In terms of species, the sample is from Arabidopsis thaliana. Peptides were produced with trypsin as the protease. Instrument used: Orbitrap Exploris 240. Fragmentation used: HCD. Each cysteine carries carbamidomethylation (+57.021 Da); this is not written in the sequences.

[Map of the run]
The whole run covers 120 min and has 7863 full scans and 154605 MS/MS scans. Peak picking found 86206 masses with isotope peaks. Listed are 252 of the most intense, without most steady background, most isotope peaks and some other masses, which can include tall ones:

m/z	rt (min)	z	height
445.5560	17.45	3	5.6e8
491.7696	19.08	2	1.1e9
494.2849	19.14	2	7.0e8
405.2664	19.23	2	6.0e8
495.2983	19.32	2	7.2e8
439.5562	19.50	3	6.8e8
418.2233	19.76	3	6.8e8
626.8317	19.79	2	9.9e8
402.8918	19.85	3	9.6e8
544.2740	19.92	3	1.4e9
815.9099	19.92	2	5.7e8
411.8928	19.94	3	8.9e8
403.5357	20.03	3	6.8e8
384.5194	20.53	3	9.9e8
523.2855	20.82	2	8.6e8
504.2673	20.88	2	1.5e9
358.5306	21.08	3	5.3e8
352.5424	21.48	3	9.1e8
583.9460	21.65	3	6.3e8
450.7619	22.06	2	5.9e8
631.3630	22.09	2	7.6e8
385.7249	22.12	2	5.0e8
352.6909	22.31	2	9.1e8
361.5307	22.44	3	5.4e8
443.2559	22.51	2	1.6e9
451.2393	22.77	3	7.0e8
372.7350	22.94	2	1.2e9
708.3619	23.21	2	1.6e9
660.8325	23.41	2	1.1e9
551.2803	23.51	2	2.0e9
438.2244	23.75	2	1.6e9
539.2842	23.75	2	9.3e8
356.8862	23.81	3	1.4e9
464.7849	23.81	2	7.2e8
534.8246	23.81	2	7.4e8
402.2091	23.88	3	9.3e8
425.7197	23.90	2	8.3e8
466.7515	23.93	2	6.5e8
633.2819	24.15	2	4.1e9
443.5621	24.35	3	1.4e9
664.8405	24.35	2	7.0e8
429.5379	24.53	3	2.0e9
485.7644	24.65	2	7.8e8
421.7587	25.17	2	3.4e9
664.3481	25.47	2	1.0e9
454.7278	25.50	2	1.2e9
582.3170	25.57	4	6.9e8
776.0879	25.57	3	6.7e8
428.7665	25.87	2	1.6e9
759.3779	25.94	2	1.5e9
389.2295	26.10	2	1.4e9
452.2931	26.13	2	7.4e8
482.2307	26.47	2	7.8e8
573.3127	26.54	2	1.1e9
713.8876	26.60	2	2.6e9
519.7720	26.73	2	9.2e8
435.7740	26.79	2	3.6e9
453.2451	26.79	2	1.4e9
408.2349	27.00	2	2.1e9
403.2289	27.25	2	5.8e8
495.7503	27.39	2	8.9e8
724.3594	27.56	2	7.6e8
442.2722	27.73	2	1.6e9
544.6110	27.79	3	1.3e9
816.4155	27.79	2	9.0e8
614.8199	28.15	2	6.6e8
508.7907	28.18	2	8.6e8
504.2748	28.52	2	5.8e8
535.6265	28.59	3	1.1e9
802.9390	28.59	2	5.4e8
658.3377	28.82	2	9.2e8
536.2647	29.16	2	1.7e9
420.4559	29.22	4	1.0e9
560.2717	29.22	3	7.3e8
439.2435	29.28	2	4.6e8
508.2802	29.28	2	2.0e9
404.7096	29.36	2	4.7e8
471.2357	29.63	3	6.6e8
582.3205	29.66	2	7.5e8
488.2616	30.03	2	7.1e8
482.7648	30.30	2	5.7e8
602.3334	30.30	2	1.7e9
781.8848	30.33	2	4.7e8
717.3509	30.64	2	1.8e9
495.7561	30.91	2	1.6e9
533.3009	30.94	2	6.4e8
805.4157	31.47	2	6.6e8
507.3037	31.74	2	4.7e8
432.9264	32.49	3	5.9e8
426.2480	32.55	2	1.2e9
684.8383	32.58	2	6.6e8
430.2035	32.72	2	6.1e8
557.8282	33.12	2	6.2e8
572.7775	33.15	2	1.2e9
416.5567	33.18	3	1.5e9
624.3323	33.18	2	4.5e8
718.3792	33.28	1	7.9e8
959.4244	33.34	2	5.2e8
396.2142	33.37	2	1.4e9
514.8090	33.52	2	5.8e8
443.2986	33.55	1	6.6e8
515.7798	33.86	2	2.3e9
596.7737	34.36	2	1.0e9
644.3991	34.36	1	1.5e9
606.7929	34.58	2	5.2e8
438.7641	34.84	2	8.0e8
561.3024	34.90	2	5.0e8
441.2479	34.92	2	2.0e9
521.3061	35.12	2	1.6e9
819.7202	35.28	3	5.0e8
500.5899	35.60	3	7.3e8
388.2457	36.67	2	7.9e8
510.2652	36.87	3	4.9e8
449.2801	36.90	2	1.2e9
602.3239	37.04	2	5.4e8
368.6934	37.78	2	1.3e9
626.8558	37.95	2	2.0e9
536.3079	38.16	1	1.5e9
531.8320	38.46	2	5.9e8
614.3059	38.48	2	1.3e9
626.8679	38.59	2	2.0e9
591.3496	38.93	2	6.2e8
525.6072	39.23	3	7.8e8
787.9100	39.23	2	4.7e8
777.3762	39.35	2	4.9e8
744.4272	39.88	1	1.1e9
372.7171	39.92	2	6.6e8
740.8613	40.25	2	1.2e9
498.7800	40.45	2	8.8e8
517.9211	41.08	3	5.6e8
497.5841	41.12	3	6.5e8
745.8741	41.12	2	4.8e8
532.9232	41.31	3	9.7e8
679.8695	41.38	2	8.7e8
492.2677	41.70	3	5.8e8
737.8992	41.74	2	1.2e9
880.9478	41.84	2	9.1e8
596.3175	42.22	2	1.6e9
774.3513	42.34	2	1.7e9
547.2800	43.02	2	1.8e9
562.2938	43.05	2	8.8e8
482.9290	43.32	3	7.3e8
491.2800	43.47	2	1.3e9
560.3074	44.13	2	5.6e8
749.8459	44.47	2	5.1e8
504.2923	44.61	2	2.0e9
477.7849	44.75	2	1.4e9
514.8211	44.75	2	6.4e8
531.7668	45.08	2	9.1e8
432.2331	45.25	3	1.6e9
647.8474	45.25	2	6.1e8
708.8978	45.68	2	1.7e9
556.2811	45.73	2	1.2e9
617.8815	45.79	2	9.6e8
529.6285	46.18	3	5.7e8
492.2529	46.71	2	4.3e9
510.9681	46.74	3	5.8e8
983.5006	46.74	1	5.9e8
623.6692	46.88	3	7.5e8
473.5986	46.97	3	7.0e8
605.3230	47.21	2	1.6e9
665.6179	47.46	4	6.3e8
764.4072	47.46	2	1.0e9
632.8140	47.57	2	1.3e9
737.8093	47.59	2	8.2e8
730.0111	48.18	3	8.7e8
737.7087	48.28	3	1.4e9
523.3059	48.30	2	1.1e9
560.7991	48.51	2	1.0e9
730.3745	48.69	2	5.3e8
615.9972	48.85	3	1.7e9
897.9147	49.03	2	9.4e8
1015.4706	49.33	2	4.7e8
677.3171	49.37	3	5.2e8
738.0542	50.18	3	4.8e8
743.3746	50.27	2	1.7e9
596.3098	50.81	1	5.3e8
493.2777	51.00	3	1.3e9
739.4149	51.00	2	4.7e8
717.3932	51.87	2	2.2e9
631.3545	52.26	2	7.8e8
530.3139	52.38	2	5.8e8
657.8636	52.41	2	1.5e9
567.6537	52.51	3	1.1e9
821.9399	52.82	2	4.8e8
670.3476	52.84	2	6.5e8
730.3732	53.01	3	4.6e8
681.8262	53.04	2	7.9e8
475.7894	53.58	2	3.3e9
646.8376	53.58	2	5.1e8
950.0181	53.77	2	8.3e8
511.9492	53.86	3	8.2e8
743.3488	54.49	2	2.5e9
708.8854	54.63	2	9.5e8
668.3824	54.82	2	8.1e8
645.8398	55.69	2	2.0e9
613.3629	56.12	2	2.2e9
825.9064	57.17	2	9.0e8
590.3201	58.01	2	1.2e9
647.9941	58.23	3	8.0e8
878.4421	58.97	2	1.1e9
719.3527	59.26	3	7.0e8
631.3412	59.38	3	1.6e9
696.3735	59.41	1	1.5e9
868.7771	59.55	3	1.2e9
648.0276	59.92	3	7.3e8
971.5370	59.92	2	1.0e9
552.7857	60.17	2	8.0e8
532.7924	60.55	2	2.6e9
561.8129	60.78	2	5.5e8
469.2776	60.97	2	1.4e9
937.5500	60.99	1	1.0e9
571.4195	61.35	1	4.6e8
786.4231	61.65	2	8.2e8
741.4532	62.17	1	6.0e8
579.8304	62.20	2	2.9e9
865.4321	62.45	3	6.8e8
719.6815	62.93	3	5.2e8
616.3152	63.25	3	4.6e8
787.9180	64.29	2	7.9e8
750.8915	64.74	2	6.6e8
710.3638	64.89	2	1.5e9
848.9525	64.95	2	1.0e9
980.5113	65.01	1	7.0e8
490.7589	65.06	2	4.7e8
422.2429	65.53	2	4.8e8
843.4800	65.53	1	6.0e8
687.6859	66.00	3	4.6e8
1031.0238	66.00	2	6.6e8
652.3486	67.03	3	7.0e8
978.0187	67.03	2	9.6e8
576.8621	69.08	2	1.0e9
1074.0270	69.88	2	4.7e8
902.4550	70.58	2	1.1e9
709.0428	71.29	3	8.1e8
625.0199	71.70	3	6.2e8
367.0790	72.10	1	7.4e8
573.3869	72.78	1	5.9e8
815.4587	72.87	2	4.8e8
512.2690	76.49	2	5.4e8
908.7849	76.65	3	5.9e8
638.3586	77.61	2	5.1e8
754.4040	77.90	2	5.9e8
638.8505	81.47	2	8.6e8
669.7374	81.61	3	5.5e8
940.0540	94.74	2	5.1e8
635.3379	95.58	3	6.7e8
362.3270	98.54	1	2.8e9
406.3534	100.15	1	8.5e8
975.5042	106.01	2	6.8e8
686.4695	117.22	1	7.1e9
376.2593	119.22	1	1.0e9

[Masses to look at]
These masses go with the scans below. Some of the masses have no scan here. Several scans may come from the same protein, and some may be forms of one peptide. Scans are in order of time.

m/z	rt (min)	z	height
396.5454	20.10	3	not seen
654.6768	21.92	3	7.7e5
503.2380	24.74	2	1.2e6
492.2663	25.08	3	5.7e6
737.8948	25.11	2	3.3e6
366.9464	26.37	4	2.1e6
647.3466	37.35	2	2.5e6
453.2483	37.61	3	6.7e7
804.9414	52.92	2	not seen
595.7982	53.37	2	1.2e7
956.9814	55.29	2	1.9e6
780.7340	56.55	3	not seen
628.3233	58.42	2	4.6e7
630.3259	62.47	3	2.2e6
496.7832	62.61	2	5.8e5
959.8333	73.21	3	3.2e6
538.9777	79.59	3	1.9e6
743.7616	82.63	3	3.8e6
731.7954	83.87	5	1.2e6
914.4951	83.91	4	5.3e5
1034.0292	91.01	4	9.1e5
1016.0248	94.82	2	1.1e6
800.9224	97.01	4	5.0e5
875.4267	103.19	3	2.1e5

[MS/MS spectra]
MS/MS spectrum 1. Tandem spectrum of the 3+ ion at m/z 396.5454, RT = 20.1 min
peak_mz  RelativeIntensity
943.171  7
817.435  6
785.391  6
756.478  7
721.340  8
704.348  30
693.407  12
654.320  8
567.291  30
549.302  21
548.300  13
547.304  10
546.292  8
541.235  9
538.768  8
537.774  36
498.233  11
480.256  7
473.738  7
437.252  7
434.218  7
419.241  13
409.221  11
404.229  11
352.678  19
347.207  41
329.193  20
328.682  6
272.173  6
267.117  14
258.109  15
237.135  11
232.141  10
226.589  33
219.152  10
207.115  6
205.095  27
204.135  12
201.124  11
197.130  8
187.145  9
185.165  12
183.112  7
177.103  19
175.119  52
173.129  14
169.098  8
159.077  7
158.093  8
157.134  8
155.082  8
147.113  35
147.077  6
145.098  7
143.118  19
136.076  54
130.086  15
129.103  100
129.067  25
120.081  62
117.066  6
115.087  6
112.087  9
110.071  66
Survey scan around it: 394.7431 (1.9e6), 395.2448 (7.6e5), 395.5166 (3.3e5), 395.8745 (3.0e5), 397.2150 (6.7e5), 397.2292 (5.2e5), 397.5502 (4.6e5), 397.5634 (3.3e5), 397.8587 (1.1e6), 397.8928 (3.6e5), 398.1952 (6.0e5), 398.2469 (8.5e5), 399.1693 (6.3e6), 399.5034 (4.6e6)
Proposed peptide: IGAELHYTQR
Conf.: 99%
From: Octanoyltransferase LIP2, mitochondrial (LIP2, Q9SXP7)
Ion assignments: {"175.119": "y1", "404.229": "y3", "567.291": "y4", "704.348": "y5", "352.678": "y5²⁺", "817.435": "y6", "409.221": "y6²⁺", "473.738": "y7²⁺", "537.774": "y9²⁺", "158.093": "y1-NH3", "434.218": "b8-H2O²⁺", "143.118": "a2", "258.109": "internal GAE", "110.071": "imm H", "112.087": "imm R-NH3", "136.076": "imm Y"}

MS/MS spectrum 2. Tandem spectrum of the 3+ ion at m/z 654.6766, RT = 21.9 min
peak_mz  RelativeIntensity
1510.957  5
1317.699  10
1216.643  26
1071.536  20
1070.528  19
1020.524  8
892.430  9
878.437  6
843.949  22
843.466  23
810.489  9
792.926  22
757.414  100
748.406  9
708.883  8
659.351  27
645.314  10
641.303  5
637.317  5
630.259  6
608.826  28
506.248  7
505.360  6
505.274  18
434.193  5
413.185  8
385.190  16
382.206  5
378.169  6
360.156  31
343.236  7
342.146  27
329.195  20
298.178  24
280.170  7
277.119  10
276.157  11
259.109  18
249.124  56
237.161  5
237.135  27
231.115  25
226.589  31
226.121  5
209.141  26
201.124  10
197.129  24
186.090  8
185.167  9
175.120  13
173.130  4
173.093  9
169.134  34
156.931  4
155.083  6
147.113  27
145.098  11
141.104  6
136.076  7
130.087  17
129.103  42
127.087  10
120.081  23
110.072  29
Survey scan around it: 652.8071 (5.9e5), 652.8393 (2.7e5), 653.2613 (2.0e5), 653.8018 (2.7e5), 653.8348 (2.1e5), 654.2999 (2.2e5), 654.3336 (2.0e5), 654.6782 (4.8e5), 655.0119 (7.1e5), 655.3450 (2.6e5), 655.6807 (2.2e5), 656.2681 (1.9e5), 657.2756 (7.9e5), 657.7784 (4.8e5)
Proposed peptide: EFTAPVTPVKEEKTEEK
Conf.: 99%
From: Patellin-1 (PATL1, Q56WK6)
Ion assignments: {"147.113": "y1", "276.157": "y2", "506.248": "y4", "892.430": "y7", "1020.524": "y8", "1216.643": "y10", "608.826": "y10²⁺", "1317.699": "y11", "659.351": "y11²⁺", "708.883": "y12²⁺", "757.414": "y13²⁺", "792.926": "y14²⁺", "843.466": "y15²⁺", "277.119": "b2", "378.169": "b3", "843.949": "b15²⁺", "129.103": "y1-H2O", "130.087": "y1-NH3", "748.406": "y13-H2O²⁺", "259.109": "b2-H2O", "360.156": "b3-H2O", "249.124": "a2", "145.098": "internal TA-CO", "155.083": "internal TA-H2O", "169.134": "internal PV-CO", "173.093": "internal TA", "173.130": "internal VT-CO", "197.129": "internal PV", "201.124": "internal VT", "298.178": "internal PVT", "120.081": "imm F"}

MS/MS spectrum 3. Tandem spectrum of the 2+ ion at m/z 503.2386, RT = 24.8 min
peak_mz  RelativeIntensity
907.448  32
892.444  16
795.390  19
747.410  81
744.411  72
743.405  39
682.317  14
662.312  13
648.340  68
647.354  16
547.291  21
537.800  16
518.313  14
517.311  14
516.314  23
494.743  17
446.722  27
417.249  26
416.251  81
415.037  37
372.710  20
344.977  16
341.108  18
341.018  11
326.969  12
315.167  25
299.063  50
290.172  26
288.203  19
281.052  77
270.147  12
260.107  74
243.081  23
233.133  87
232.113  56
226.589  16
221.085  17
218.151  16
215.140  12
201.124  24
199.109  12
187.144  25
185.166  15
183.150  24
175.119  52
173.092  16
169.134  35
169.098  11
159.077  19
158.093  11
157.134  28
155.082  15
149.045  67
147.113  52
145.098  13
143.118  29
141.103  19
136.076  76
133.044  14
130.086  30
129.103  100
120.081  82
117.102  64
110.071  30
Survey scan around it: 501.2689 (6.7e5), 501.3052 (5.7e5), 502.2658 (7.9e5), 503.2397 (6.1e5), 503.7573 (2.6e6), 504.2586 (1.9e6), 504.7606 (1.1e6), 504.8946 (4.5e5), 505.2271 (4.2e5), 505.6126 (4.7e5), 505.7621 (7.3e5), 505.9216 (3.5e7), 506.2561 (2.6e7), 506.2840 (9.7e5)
Proposed peptide: EDNMVEIR
Conf.: 90%
From: Importin subunit alpha-2 (IMPA2, F4JL11) (or a close relative)
Ion assignments: {"175.119": "y1", "288.203": "y2", "417.249": "y3", "516.314": "y4", "647.354": "y5", "158.093": "y1-NH3", "341.108": "b3-H2O"}

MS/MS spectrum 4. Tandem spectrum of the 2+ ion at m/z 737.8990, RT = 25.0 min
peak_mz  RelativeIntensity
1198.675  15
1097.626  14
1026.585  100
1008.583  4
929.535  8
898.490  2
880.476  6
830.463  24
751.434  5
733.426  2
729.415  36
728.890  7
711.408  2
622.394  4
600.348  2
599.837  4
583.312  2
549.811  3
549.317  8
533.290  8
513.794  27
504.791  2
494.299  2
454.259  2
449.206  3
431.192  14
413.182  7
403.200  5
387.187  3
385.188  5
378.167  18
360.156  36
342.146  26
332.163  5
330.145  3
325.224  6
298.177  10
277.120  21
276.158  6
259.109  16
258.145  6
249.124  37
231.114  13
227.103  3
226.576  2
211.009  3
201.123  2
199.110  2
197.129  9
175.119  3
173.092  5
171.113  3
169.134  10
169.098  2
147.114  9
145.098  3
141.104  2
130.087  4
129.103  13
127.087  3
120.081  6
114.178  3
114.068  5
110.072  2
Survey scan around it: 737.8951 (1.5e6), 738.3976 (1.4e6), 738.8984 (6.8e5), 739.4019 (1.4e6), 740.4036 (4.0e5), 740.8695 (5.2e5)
Compared with scan 2, this peptide measures about 487.22 Da lighter. The peaks in common include that scan's b2, b3, y1 and y2. Shifted by that mass, divided by the ion's charge: scan 2's y8 to 533.290 (y4 here), y10 to 729.415 (y6 here), y11 to 830.463 (y7 here), y13²⁺ to 513.794 (y9²⁺ here), y14²⁺ to 549.317 (y10²⁺ here).
Proposed peptide: EFTAPVTPVKEEK
Conf.: 99%
From: Patellin-1 (PATL1, Q56WK6)
Ion assignments: {"147.114": "y1", "276.158": "y2", "533.290": "y4", "729.415": "y6", "830.463": "y7", "929.535": "y8", "1026.585": "y9", "513.794": "y9²⁺", "1097.626": "y10", "549.317": "y10²⁺", "1198.675": "y11", "599.837": "y11²⁺", "277.120": "b2", "378.167": "b3", "449.206": "b4", "129.103": "y1-H2O", "130.087": "y1-NH3", "258.145": "y2-H2O", "387.187": "y3-H2O", "711.408": "y6-H2O", "1008.583": "y9-H2O", "504.791": "y9-H2O²⁺", "259.109": "b2-H2O", "360.156": "b3-H2O", "431.192": "b4-H2O", "249.124": "a2", "728.890": "parent-H2O²⁺", "141.104": "internal AP-CO", "145.098": "internal TA-CO", "169.098": "internal AP", "169.134": "internal PV-CO", "171.113": "internal TP-CO", "173.092": "internal TA", "197.129": "internal PV", "199.110": "internal TP", "201.123": "internal VT", "298.177": "internal PVT", "325.224": "internal PVK", "494.299": "internal PVTPV", "583.312": "internal PVKEE", "622.394": "internal PVTPVK", "120.081": "imm F"}

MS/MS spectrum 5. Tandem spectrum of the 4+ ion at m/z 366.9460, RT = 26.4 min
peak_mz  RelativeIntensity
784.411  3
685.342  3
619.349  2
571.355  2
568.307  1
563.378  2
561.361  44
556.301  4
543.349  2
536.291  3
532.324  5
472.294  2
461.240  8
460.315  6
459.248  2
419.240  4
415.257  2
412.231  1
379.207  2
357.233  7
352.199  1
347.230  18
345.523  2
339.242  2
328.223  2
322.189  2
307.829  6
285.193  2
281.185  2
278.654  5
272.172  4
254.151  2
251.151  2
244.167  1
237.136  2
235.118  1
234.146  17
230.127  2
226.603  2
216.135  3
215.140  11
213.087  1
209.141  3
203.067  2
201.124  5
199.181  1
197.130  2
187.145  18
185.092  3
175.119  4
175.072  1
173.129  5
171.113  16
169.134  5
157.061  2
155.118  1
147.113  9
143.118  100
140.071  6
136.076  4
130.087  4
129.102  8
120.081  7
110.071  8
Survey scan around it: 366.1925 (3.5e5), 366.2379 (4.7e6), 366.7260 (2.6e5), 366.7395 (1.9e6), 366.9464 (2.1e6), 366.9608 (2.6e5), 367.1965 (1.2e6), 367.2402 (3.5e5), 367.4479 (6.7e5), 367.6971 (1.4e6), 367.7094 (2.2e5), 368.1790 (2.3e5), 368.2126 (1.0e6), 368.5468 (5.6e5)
Proposed peptide: ETVTIHVEPHFR
Conf.: 90%
From: hypothetical protein (AT9943_LOCUS17204, A0A7G2F590)
Ion assignments: {"175.119": "y1", "322.189": "y2", "459.248": "y3", "230.127": "y3²⁺", "556.301": "y4", "278.654": "y4²⁺", "685.342": "y5", "784.411": "y6", "461.240": "y7²⁺", "307.829": "y7³⁺", "345.523": "y8³⁺", "568.307": "y9²⁺", "379.207": "y9³⁺", "412.231": "y10³⁺", "213.087": "b2-H2O", "110.071": "imm H", "120.081": "imm F"}

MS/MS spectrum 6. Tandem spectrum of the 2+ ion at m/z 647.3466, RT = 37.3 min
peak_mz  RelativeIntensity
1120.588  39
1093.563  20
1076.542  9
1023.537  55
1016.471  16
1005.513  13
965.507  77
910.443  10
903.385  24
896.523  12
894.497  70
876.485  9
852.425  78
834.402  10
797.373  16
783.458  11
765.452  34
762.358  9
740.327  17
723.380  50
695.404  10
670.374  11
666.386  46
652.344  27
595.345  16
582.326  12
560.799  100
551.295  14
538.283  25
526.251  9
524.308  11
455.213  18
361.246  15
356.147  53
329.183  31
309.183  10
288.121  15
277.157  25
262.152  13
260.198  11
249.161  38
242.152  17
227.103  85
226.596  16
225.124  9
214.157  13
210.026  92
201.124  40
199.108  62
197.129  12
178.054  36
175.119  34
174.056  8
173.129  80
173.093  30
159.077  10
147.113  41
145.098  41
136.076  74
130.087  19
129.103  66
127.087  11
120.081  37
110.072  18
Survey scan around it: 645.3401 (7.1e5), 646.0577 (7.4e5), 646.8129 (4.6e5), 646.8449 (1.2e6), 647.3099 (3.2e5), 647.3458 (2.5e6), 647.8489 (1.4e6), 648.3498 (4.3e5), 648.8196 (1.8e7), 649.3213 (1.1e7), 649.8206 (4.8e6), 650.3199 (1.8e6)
Proposed peptide: SLQLEATTQFR
Conf.: 99%
From: Importin subunit alpha-2 (IMPA2, F4JL11)
Ion assignments: {"175.119": "y1", "551.295": "y4", "652.344": "y5", "723.380": "y6", "852.425": "y7", "965.507": "y8", "1093.563": "y9", "201.124": "b2", "329.183": "b3", "1076.542": "y9-NH3", "538.283": "y9-H2O²⁺", "173.129": "a2", "120.081": "imm F"}

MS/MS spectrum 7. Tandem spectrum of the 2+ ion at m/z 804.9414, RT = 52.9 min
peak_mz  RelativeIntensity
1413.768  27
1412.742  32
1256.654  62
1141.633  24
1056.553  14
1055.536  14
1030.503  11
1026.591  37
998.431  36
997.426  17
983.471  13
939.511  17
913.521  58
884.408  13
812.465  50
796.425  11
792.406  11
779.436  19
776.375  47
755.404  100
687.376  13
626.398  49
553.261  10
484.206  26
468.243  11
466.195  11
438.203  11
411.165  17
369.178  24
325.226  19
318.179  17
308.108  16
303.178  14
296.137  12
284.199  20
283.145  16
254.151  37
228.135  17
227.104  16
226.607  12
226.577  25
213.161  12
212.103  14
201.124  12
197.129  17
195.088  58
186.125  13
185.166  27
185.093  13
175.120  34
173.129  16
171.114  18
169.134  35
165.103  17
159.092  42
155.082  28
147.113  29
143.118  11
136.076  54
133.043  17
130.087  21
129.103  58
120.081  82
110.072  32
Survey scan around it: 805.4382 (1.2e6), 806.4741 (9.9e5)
Proposed peptide: VPGVDDLTGEPLIQR
Conf.: 99%
From: Adenylate kinase 3 (ADK2, Q9FK35)
Ion assignments: {"175.120": "y1", "303.178": "y2", "626.398": "y5", "812.465": "y7", "913.521": "y8", "1026.591": "y9", "1141.633": "y10", "1256.654": "y11", "1412.742": "y13", "755.404": "y14²⁺", "197.129": "b2", "254.151": "b3", "468.243": "b5", "983.471": "b10", "169.134": "a2", "796.425": "parent-NH3²⁺", "369.178": "internal PGVD", "484.206": "internal PGVDD"}

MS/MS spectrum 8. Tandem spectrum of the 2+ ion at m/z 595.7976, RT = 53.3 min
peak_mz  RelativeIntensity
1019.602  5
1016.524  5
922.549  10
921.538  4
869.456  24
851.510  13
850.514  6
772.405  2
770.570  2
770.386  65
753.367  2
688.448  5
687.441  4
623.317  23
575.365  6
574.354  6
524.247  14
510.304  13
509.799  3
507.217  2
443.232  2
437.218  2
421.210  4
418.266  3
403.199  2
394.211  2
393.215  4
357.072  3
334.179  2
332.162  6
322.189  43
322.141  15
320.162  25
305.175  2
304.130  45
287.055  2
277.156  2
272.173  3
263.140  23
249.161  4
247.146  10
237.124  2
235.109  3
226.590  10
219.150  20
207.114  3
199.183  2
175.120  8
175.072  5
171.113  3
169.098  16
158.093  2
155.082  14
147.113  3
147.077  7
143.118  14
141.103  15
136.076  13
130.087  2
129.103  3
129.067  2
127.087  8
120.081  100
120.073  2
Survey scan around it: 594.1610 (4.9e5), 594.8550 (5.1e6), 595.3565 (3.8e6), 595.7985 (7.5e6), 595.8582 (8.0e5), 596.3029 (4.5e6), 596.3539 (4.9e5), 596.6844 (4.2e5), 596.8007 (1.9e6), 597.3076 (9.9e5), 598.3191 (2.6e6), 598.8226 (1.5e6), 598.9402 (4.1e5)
Proposed peptide: SSFVFVSDFR
Conf.: 99%
From: Patellin-1 (PATL1, Q56WK6) (or a close relative)
Ion assignments: {"175.120": "y1", "322.189": "y2", "437.218": "y3", "524.247": "y4", "623.317": "y5", "770.386": "y6", "869.456": "y7", "1016.524": "y8", "175.072": "b2", "322.141": "b3", "421.210": "b4", "158.093": "y1-NH3", "507.217": "y4-NH3", "753.367": "y6-NH3", "304.130": "b3-H2O", "403.199": "b4-H2O", "147.077": "a2", "393.215": "a4", "207.114": "internal SF-CO", "219.150": "internal FV-CO", "235.109": "internal SF", "247.146": "internal FV", "334.179": "internal SFV", "394.211": "internal FVF", "120.081": "imm F"}

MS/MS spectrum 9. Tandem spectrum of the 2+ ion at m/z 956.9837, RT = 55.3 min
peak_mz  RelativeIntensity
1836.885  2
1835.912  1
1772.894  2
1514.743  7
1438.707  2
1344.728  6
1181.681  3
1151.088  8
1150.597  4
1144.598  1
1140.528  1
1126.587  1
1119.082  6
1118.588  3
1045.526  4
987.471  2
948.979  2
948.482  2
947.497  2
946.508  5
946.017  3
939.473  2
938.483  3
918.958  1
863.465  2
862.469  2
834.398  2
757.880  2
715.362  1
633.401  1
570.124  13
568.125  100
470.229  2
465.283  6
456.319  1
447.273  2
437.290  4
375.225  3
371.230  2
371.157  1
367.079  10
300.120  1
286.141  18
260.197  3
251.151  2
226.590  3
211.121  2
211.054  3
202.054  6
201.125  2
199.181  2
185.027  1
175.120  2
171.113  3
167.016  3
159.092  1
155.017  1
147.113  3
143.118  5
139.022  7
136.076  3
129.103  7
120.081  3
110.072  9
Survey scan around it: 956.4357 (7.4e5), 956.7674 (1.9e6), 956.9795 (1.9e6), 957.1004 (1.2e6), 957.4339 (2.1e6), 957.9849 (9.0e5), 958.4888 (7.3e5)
Proposed peptide: GIDLPSDAVVDDNNIKVE
Conf.: 90%
From: Phosphoglycerate mutase-like protein 1 (At5g64460, Q9FGF0)
Ion assignments: {"375.225": "y3", "1045.526": "y9", "1144.598": "y10", "1514.743": "y14", "757.880": "y14²⁺", "171.113": "b2", "286.141": "b3", "1126.587": "y10-H2O", "143.118": "a2", "948.482": "parent-NH3²⁺", "948.979": "parent-NH3²⁺ iso1"}

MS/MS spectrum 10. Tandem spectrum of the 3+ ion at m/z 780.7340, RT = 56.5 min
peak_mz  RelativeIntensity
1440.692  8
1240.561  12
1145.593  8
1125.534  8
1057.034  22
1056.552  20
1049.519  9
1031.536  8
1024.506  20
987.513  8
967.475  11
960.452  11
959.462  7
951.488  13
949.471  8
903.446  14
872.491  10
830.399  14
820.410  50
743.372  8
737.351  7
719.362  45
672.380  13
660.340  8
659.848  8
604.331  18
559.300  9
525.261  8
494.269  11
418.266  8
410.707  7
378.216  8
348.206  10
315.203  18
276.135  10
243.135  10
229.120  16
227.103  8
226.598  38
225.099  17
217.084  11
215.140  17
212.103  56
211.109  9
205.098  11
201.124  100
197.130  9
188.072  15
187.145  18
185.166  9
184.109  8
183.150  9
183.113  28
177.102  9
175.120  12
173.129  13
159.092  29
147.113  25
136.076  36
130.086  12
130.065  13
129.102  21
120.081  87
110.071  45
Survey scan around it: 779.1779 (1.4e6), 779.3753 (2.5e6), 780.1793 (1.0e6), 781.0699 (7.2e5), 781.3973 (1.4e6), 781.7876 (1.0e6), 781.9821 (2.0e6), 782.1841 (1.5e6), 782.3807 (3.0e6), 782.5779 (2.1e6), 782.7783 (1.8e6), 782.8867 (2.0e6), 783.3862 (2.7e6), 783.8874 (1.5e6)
Proposed peptide: EVPNPIHLTVDTGFTN[Deamidated]GEGTIK
Conf.: 99%
From: Eukaryotic translation initiation factor 3 subunit F (TIF3F1, O04202)
Ion assignments: {"147.113": "y1", "418.266": "y4", "604.331": "y6", "719.362": "y7", "820.410": "y8", "410.707": "y8²⁺", "967.475": "y9", "1024.506": "y10", "1125.534": "y11", "1240.561": "y12", "1440.692": "y14", "1056.552": "y20²⁺", "229.120": "b2", "129.102": "y1-H2O", "130.086": "y1-NH3", "949.471": "y9-H2O", "211.109": "b2-H2O", "201.124": "a2", "177.102": "internal GF-CO", "184.109": "internal PN-CO", "187.145": "internal LT-CO", "197.130": "internal VP", "205.098": "internal GF", "212.103": "internal PN", "215.140": "internal LT", "217.084": "internal DT", "348.206": "internal PIH", "559.300": "internal PNPIH", "672.380": "internal PNPIHL", "110.071": "imm H", "120.081": "imm F"}

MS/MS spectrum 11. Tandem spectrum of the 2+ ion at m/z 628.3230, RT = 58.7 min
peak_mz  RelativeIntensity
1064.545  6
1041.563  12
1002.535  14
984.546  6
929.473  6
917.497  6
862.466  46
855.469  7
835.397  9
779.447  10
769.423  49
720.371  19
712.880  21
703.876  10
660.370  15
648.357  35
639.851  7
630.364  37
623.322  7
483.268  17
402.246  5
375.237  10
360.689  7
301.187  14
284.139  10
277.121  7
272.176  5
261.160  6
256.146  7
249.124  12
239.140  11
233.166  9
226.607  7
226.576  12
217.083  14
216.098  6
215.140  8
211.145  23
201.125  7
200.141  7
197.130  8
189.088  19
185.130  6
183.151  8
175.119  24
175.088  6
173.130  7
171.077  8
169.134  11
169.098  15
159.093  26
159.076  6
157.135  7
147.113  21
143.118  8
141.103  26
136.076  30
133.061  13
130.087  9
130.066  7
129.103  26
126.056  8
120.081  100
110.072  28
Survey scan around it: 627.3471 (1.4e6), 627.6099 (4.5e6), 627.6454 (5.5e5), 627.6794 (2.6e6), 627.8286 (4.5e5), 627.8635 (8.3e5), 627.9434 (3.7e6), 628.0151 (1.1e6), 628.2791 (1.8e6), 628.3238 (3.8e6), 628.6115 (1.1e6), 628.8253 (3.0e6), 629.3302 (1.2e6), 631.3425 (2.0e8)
Proposed peptide: not identified

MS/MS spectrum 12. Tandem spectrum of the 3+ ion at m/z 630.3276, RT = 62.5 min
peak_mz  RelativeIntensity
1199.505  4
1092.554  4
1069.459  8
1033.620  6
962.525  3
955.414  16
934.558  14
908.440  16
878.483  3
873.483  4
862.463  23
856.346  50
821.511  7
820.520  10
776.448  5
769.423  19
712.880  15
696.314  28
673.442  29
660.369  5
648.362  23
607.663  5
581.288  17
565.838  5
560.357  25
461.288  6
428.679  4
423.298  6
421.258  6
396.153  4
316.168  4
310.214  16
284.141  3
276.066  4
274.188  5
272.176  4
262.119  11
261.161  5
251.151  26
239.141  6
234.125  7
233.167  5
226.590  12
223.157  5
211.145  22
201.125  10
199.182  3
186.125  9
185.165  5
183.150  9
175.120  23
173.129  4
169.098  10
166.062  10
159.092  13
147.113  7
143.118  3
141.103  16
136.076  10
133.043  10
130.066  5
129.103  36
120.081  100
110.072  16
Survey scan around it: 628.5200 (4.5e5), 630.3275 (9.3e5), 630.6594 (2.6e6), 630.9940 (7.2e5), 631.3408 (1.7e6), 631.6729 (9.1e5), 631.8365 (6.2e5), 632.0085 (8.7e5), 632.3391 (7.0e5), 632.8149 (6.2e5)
Proposed peptide: IHPLVIFNVCDCFVR
Conf.: 99%
From: Eukaryotic translation initiation factor 3 subunit F (TIF3F1, O04202)
Ion assignments: {"175.120": "y1", "274.188": "y2", "421.258": "y3", "581.288": "y4", "696.314": "y5", "856.346": "y6", "428.679": "y6²⁺", "955.414": "y7", "1069.459": "y8", "251.151": "b2", "461.288": "b4", "560.357": "b5", "673.442": "b6", "934.558": "b8", "1033.620": "b9", "1199.505": "y9-NH3", "223.157": "a2", "183.150": "internal PL-CO", "211.145": "internal PL", "233.167": "internal IF-CO", "234.125": "internal FN-CO", "261.161": "internal IF", "262.119": "internal FN", "276.066": "internal CD", "310.214": "internal PLV", "423.298": "internal PLVI", "110.072": "imm H", "120.081": "imm F", "133.043": "imm C(cam)"}

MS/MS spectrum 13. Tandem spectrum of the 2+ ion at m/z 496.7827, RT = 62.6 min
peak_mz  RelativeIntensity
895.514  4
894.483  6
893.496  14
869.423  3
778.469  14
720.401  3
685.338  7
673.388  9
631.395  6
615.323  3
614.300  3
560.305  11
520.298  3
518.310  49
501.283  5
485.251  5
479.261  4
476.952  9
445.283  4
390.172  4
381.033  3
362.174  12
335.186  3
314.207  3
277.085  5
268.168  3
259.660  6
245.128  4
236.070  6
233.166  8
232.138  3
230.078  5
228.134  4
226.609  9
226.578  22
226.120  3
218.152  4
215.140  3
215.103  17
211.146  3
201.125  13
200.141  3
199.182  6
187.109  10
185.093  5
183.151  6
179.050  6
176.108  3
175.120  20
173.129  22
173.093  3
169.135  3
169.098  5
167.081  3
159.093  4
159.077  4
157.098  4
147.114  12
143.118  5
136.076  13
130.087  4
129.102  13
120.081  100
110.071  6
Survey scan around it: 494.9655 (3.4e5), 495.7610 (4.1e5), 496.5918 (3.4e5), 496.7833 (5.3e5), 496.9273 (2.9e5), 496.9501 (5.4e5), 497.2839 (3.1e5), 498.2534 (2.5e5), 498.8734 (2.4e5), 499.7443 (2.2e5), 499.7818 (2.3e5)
Proposed peptide: VDFLPFVR
Conf.: 98%
From: O-fucosyltransferase 30 (OFUT30, Q1JPM5)
Ion assignments: {"175.120": "y1", "518.310": "y4", "259.660": "y4²⁺", "631.395": "y5", "778.469": "y6", "893.496": "y7", "215.103": "b2", "362.174": "b3", "501.283": "y4-NH3", "187.109": "a2", "183.151": "internal LP-CO", "211.146": "internal LP", "245.128": "internal PF", "120.081": "imm F"}

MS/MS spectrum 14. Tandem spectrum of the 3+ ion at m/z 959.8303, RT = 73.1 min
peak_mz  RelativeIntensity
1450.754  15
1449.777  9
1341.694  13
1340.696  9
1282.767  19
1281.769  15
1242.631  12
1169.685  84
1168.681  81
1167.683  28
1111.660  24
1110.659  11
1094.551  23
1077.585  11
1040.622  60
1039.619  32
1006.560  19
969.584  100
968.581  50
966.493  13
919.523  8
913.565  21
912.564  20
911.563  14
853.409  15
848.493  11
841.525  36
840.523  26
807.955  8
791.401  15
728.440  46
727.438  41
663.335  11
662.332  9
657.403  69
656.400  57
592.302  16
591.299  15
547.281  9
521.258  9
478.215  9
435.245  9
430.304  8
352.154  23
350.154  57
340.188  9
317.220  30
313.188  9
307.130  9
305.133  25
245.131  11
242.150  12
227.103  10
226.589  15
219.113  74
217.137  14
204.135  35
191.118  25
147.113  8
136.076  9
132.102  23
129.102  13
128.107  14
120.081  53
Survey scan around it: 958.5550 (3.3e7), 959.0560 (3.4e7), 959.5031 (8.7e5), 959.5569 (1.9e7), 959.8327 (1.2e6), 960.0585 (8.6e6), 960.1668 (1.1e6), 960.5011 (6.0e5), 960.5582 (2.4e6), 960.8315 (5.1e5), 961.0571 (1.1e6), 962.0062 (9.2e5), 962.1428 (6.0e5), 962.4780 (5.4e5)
Proposed peptide: unidentified

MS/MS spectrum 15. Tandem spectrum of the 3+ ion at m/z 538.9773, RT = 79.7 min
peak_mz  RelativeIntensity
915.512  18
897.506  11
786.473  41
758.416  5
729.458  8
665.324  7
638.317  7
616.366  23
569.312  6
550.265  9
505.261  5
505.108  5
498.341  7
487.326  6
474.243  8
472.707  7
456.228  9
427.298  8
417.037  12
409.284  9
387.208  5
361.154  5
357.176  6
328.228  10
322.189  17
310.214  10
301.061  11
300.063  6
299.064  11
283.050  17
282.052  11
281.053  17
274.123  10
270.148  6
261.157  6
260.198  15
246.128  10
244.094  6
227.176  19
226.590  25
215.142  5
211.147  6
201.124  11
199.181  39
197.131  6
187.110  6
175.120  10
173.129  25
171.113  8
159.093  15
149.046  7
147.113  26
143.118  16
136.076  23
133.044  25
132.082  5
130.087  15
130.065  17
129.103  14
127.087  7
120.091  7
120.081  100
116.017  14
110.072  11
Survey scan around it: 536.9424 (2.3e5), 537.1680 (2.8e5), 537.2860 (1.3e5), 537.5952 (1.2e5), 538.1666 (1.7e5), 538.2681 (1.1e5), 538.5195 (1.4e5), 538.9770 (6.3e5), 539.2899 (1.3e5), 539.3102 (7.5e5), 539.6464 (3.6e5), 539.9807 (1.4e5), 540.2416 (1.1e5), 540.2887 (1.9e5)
Proposed peptide: IITVCLEGLENILK
Conf.: 99%
From: Importin subunit alpha-2 (IMPA2, F4JL11) (or a close relative)
Ion assignments: {"147.113": "y1", "260.198": "y2", "487.326": "y4", "616.366": "y5", "729.458": "y6", "786.473": "y7", "915.512": "y8", "227.176": "b2", "328.228": "b3", "427.298": "b4", "129.103": "y1-H2O", "130.087": "y1-NH3", "897.506": "y8-H2O", "310.214": "b3-H2O", "409.284": "b4-H2O", "569.312": "b5-H2O", "199.181": "a2", "357.176": "internal LEN", "361.154": "internal TVC", "474.243": "internal ITVC", "133.044": "imm C(cam)"}

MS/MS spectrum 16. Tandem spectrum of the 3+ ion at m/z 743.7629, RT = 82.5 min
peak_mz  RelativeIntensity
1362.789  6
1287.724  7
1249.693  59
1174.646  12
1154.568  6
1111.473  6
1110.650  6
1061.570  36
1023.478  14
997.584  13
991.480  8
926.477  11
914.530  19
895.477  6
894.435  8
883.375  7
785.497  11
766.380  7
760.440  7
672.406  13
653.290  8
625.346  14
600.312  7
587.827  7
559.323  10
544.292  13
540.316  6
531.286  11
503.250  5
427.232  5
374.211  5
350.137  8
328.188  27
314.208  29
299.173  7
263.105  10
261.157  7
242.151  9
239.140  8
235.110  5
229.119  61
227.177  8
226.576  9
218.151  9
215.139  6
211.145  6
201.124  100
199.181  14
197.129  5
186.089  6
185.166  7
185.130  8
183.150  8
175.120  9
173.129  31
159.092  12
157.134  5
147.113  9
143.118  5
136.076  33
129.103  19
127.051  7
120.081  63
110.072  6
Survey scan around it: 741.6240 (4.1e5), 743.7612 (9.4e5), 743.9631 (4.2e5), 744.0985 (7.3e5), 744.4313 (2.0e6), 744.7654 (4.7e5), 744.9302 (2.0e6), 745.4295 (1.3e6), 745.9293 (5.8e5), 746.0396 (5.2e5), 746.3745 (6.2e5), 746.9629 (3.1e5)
Proposed peptide: DLVLGQGALIPLLSQLNEHAK
Conf.: 90%
From: Importin subunit alpha-2 (IMPA2, F4JL11)
Ion assignments: {"147.113": "y1", "218.151": "y2", "926.477": "y8", "1249.693": "y11", "625.346": "y11²⁺", "1362.789": "y12", "229.119": "b2", "328.188": "b3", "129.103": "y1-H2O", "201.124": "a2", "242.151": "internal GAL", "299.173": "internal LGQ", "110.072": "imm H"}
Probably co-isolated: TVLIM[Oxidation]ELINNIAK (2+, m/z 744.43): b3 314.208, y5 559.323, y6 672.406, y8 914.530, y9 1061.570, y10 1174.646

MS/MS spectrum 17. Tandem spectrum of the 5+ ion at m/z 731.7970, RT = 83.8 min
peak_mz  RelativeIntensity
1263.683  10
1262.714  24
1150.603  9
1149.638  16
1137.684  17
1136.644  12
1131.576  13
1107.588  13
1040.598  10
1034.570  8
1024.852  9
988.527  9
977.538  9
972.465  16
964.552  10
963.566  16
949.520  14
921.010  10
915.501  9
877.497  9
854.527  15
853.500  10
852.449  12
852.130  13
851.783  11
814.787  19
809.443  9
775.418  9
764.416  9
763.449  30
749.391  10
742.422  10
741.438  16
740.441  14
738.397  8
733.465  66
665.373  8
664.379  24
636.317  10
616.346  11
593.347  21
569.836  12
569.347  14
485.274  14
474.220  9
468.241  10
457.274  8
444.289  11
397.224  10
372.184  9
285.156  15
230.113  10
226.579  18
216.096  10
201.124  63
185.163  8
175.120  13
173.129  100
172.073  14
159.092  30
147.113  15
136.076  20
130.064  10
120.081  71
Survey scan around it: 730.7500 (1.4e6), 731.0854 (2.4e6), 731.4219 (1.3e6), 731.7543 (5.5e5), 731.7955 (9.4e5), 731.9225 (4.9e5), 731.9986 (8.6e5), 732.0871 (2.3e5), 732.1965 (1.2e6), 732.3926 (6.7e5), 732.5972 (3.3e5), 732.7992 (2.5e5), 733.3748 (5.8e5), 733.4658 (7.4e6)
Proposed peptide: SIGNIVTGDDLQTQCVISHGALLSLLSLLTHNHK
Conf.: 90%
From: Importin subunit alpha-2 (IMPA2, F4JL11)
Ion assignments: {"147.113": "y1", "636.317": "y5", "749.391": "y6", "949.520": "y8", "1262.714": "y11", "877.497": "y16²⁺", "921.010": "y17²⁺", "814.787": "y22³⁺", "201.124": "b2", "372.184": "b4", "485.274": "b5", "742.422": "b8", "972.465": "b10", "468.241": "b5-NH3", "1131.576": "b22-H2O²⁺", "173.129": "a2", "457.274": "a5", "285.156": "internal IGN"}

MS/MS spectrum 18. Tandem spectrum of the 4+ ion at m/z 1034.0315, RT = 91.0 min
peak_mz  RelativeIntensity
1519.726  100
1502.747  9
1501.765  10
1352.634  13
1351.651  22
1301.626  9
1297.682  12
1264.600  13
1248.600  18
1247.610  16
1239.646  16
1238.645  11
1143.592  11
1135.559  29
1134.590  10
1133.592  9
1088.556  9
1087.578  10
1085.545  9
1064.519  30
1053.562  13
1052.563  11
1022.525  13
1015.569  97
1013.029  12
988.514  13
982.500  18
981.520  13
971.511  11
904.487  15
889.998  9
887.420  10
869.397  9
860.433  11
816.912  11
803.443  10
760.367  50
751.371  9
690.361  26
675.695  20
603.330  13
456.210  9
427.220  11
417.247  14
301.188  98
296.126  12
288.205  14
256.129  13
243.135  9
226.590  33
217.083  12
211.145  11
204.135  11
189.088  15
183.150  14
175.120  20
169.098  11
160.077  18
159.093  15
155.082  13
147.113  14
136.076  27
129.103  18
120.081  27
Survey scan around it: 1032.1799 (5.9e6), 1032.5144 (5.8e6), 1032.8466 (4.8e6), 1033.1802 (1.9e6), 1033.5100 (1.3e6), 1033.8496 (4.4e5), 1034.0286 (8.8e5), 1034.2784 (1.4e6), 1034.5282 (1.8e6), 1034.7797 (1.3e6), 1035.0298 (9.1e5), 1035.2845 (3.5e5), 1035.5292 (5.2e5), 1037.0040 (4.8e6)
Proposed peptide: DTPLTEETITEAIVKPAANYTIELPASEACTLSWELR
Conf.: 90%
From: Patellin-1 (PATL1, Q56WK6)
Ion assignments: {"175.120": "y1", "288.205": "y2", "417.247": "y3", "603.330": "y4", "690.361": "y5", "803.443": "y6", "904.487": "y7", "1064.519": "y8", "1135.559": "y9", "1264.600": "y10", "1351.651": "y11", "1519.726": "y13", "760.367": "y13²⁺", "816.912": "y14²⁺", "217.083": "b2", "427.220": "b4", "1301.626": "b12", "751.371": "y13-H2O²⁺", "296.126": "b3-H2O", "869.397": "b8-H2O", "189.088": "a2", "169.098": "internal PA", "183.150": "internal PL-CO", "211.145": "internal PL", "243.135": "internal IE", "256.129": "internal PAS", "456.210": "internal PASEA", "136.076": "imm Y", "159.093": "imm W"}

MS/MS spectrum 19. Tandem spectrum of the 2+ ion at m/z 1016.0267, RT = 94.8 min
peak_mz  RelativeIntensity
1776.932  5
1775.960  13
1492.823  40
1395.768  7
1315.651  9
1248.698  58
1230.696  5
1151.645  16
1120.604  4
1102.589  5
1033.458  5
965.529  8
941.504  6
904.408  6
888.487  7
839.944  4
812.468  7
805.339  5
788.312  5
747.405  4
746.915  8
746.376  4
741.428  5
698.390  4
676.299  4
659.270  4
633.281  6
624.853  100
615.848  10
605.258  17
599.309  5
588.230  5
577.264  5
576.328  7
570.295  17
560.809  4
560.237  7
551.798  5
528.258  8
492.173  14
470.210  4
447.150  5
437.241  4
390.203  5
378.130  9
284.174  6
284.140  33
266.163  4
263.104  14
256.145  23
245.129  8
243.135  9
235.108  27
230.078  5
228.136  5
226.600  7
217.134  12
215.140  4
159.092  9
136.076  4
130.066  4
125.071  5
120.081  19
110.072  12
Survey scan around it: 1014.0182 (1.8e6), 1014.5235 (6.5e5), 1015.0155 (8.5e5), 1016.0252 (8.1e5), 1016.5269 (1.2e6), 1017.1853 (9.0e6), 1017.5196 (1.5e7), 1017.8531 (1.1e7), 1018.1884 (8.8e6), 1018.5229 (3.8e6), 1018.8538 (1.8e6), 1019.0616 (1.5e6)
Proposed peptide: ELFINVPWWYIPYYK
Conf.: 90%
From: Patellin-1 (PATL1, Q56WK6) (or a close relative)
Ion assignments: {"570.295": "y4", "1315.651": "y9", "243.135": "b2", "390.203": "b3", "599.309": "b5-H2O", "698.390": "b6-H2O", "215.140": "a2", "120.081": "imm F", "136.076": "imm Y", "159.092": "imm W"}

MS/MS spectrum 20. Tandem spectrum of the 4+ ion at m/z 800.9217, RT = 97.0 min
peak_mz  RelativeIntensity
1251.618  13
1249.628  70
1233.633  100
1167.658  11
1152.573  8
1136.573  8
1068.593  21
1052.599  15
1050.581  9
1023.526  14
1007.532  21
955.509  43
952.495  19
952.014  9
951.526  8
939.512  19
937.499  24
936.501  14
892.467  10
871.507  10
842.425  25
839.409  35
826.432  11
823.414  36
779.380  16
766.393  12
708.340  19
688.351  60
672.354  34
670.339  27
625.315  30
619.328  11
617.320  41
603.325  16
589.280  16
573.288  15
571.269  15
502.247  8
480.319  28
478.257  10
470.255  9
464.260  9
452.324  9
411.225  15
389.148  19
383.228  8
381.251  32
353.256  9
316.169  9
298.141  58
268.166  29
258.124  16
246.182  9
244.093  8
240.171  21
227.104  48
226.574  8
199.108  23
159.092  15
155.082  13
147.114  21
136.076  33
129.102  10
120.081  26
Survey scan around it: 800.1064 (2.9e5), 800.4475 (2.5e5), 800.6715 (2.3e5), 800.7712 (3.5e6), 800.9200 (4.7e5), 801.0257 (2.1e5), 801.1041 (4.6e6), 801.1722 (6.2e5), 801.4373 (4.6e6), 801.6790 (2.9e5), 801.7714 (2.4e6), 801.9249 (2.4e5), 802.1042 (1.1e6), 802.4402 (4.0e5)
Proposed peptide: DQIQAVCEAGLICPLVNLLQNAEFDIKK picked at isotope +1
Conf.: 40%
From: Importin subunit alpha-2 (IMPA2, F4JL11), if the peptide is right
Ion assignments: {"147.114": "y1", "603.325": "y10²⁺", "478.257": "y12³⁺", "871.507": "y15²⁺", "951.526": "y16²⁺", "244.093": "b2", "129.102": "y1-H2O", "120.081": "imm F"}

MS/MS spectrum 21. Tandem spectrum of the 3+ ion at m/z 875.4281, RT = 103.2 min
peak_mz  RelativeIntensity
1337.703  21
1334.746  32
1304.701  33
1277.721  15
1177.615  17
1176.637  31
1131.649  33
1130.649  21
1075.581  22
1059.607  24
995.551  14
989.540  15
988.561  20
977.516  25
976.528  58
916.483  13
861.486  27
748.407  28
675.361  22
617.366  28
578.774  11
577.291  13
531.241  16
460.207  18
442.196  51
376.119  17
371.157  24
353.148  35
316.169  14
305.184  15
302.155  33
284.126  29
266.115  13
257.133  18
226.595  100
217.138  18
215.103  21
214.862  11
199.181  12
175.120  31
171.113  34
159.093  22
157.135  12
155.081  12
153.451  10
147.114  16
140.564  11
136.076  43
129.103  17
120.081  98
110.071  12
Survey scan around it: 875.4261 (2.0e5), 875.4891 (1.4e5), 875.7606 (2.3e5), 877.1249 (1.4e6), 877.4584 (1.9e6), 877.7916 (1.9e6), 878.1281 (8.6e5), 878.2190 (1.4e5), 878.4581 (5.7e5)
Proposed peptide: [Acetyl]-ATSSAASVDMEDIQTVDLMSELLR
Conf.: 90%
From: Adenylate kinase 3 (ADK2, Q9FK35)
Ion assignments: {"175.120": "y1", "617.366": "y5", "748.407": "y6", "861.486": "y7", "976.528": "y8", "1075.581": "y9", "1176.637": "y10", "1304.701": "y11", "215.103": "b2", "460.207": "b5", "531.241": "b6", "284.126": "b3-H2O", "371.157": "b4-H2O", "442.196": "b5-H2O", "376.119": "internal DME"}

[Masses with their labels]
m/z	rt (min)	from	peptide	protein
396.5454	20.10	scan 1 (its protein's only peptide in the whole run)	IGAELHYTQR	LIP2 (rests on one peptide)
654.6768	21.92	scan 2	EFTAPVTPVKEEKTEEK	PATL1
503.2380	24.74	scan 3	EDNMVEIR	IMPA2 (or a close relative)
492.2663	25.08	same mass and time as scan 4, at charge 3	EFTAPVTPVKEEK	PATL1
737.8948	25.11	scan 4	EFTAPVTPVKEEK	PATL1
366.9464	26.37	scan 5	ETVTIHVEPHFR	hypothetical protein (A0A7G2F590)
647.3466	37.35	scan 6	SLQLEATTQFR	IMPA2
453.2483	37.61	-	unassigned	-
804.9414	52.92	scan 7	VPGVDDLTGEPLIQR	ADK2
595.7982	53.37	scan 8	SSFVFVSDFR	PATL1 (or a close relative)
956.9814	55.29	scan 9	GIDLPSDAVVDDNNIKVE	At5g64460
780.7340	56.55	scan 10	EVPNPIHLTVDTGFTN[Deamidated]GEGTIK	TIF3F1
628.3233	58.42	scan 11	unassigned	-
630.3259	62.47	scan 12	IHPLVIFNVCDCFVR	TIF3F1
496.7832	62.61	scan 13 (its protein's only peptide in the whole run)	VDFLPFVR	OFUT30 (rests on one peptide)
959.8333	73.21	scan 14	unassigned	-
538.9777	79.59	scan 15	IITVCLEGLENILK	IMPA2 (or a close relative)
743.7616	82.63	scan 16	DLVLGQGALIPLLSQLNEHAK	IMPA2
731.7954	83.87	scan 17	SIGNIVTGDDLQTQCVISHGALLSLLSLLTHNHK	IMPA2
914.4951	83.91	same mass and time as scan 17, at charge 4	SIGNIVTGDDLQTQCVISHGALLSLLSLLTHNHK	IMPA2
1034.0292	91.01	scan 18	DTPLTEETITEAIVKPAANYTIELPASEACTLSWELR	PATL1
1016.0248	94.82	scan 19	ELFINVPWWYIPYYK	PATL1 (or a close relative)
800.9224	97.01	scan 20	DQIQAVCEAGLICPLVNLLQNAEFDIKK picked at isotope +1 (only a guess)	IMPA2, if the peptide is right
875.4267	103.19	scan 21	[Acetyl]-ATSSAASVDMEDIQTVDLMSELLR	ADK2

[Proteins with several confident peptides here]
- Scans 2, 4, 8, 18 and 19: 5 peptides of Patellin-1 (PATL1, Q56WK6). These scans cover residues 112-128, 365-374, 406-420 and 466-502 of its 573 residues. 2 of the peptides could also come from a close relative.
- Scans 3, 6, 15, 16 and 17: 5 peptides of Importin subunit alpha-2 (IMPA2, F4JL11). These scans cover residues 30-37, 92-102, 199-219, 312-345 and 433-446 of its 535 residues. 2 of the peptides could also come from a close relative. Scan 20 may belong here too.
- Scans 7 and 21: 2 peptides of Adenylate kinase 3 (ADK2, Q9FK35). These scans cover residues 2-25 and 180-194 of its 248 residues.
- Scans 10 and 12: 2 peptides of Eukaryotic translation initiation factor 3 subunit F (TIF3F1, O04202). These scans cover residues 30-44 and 130-151 of its 293 residues.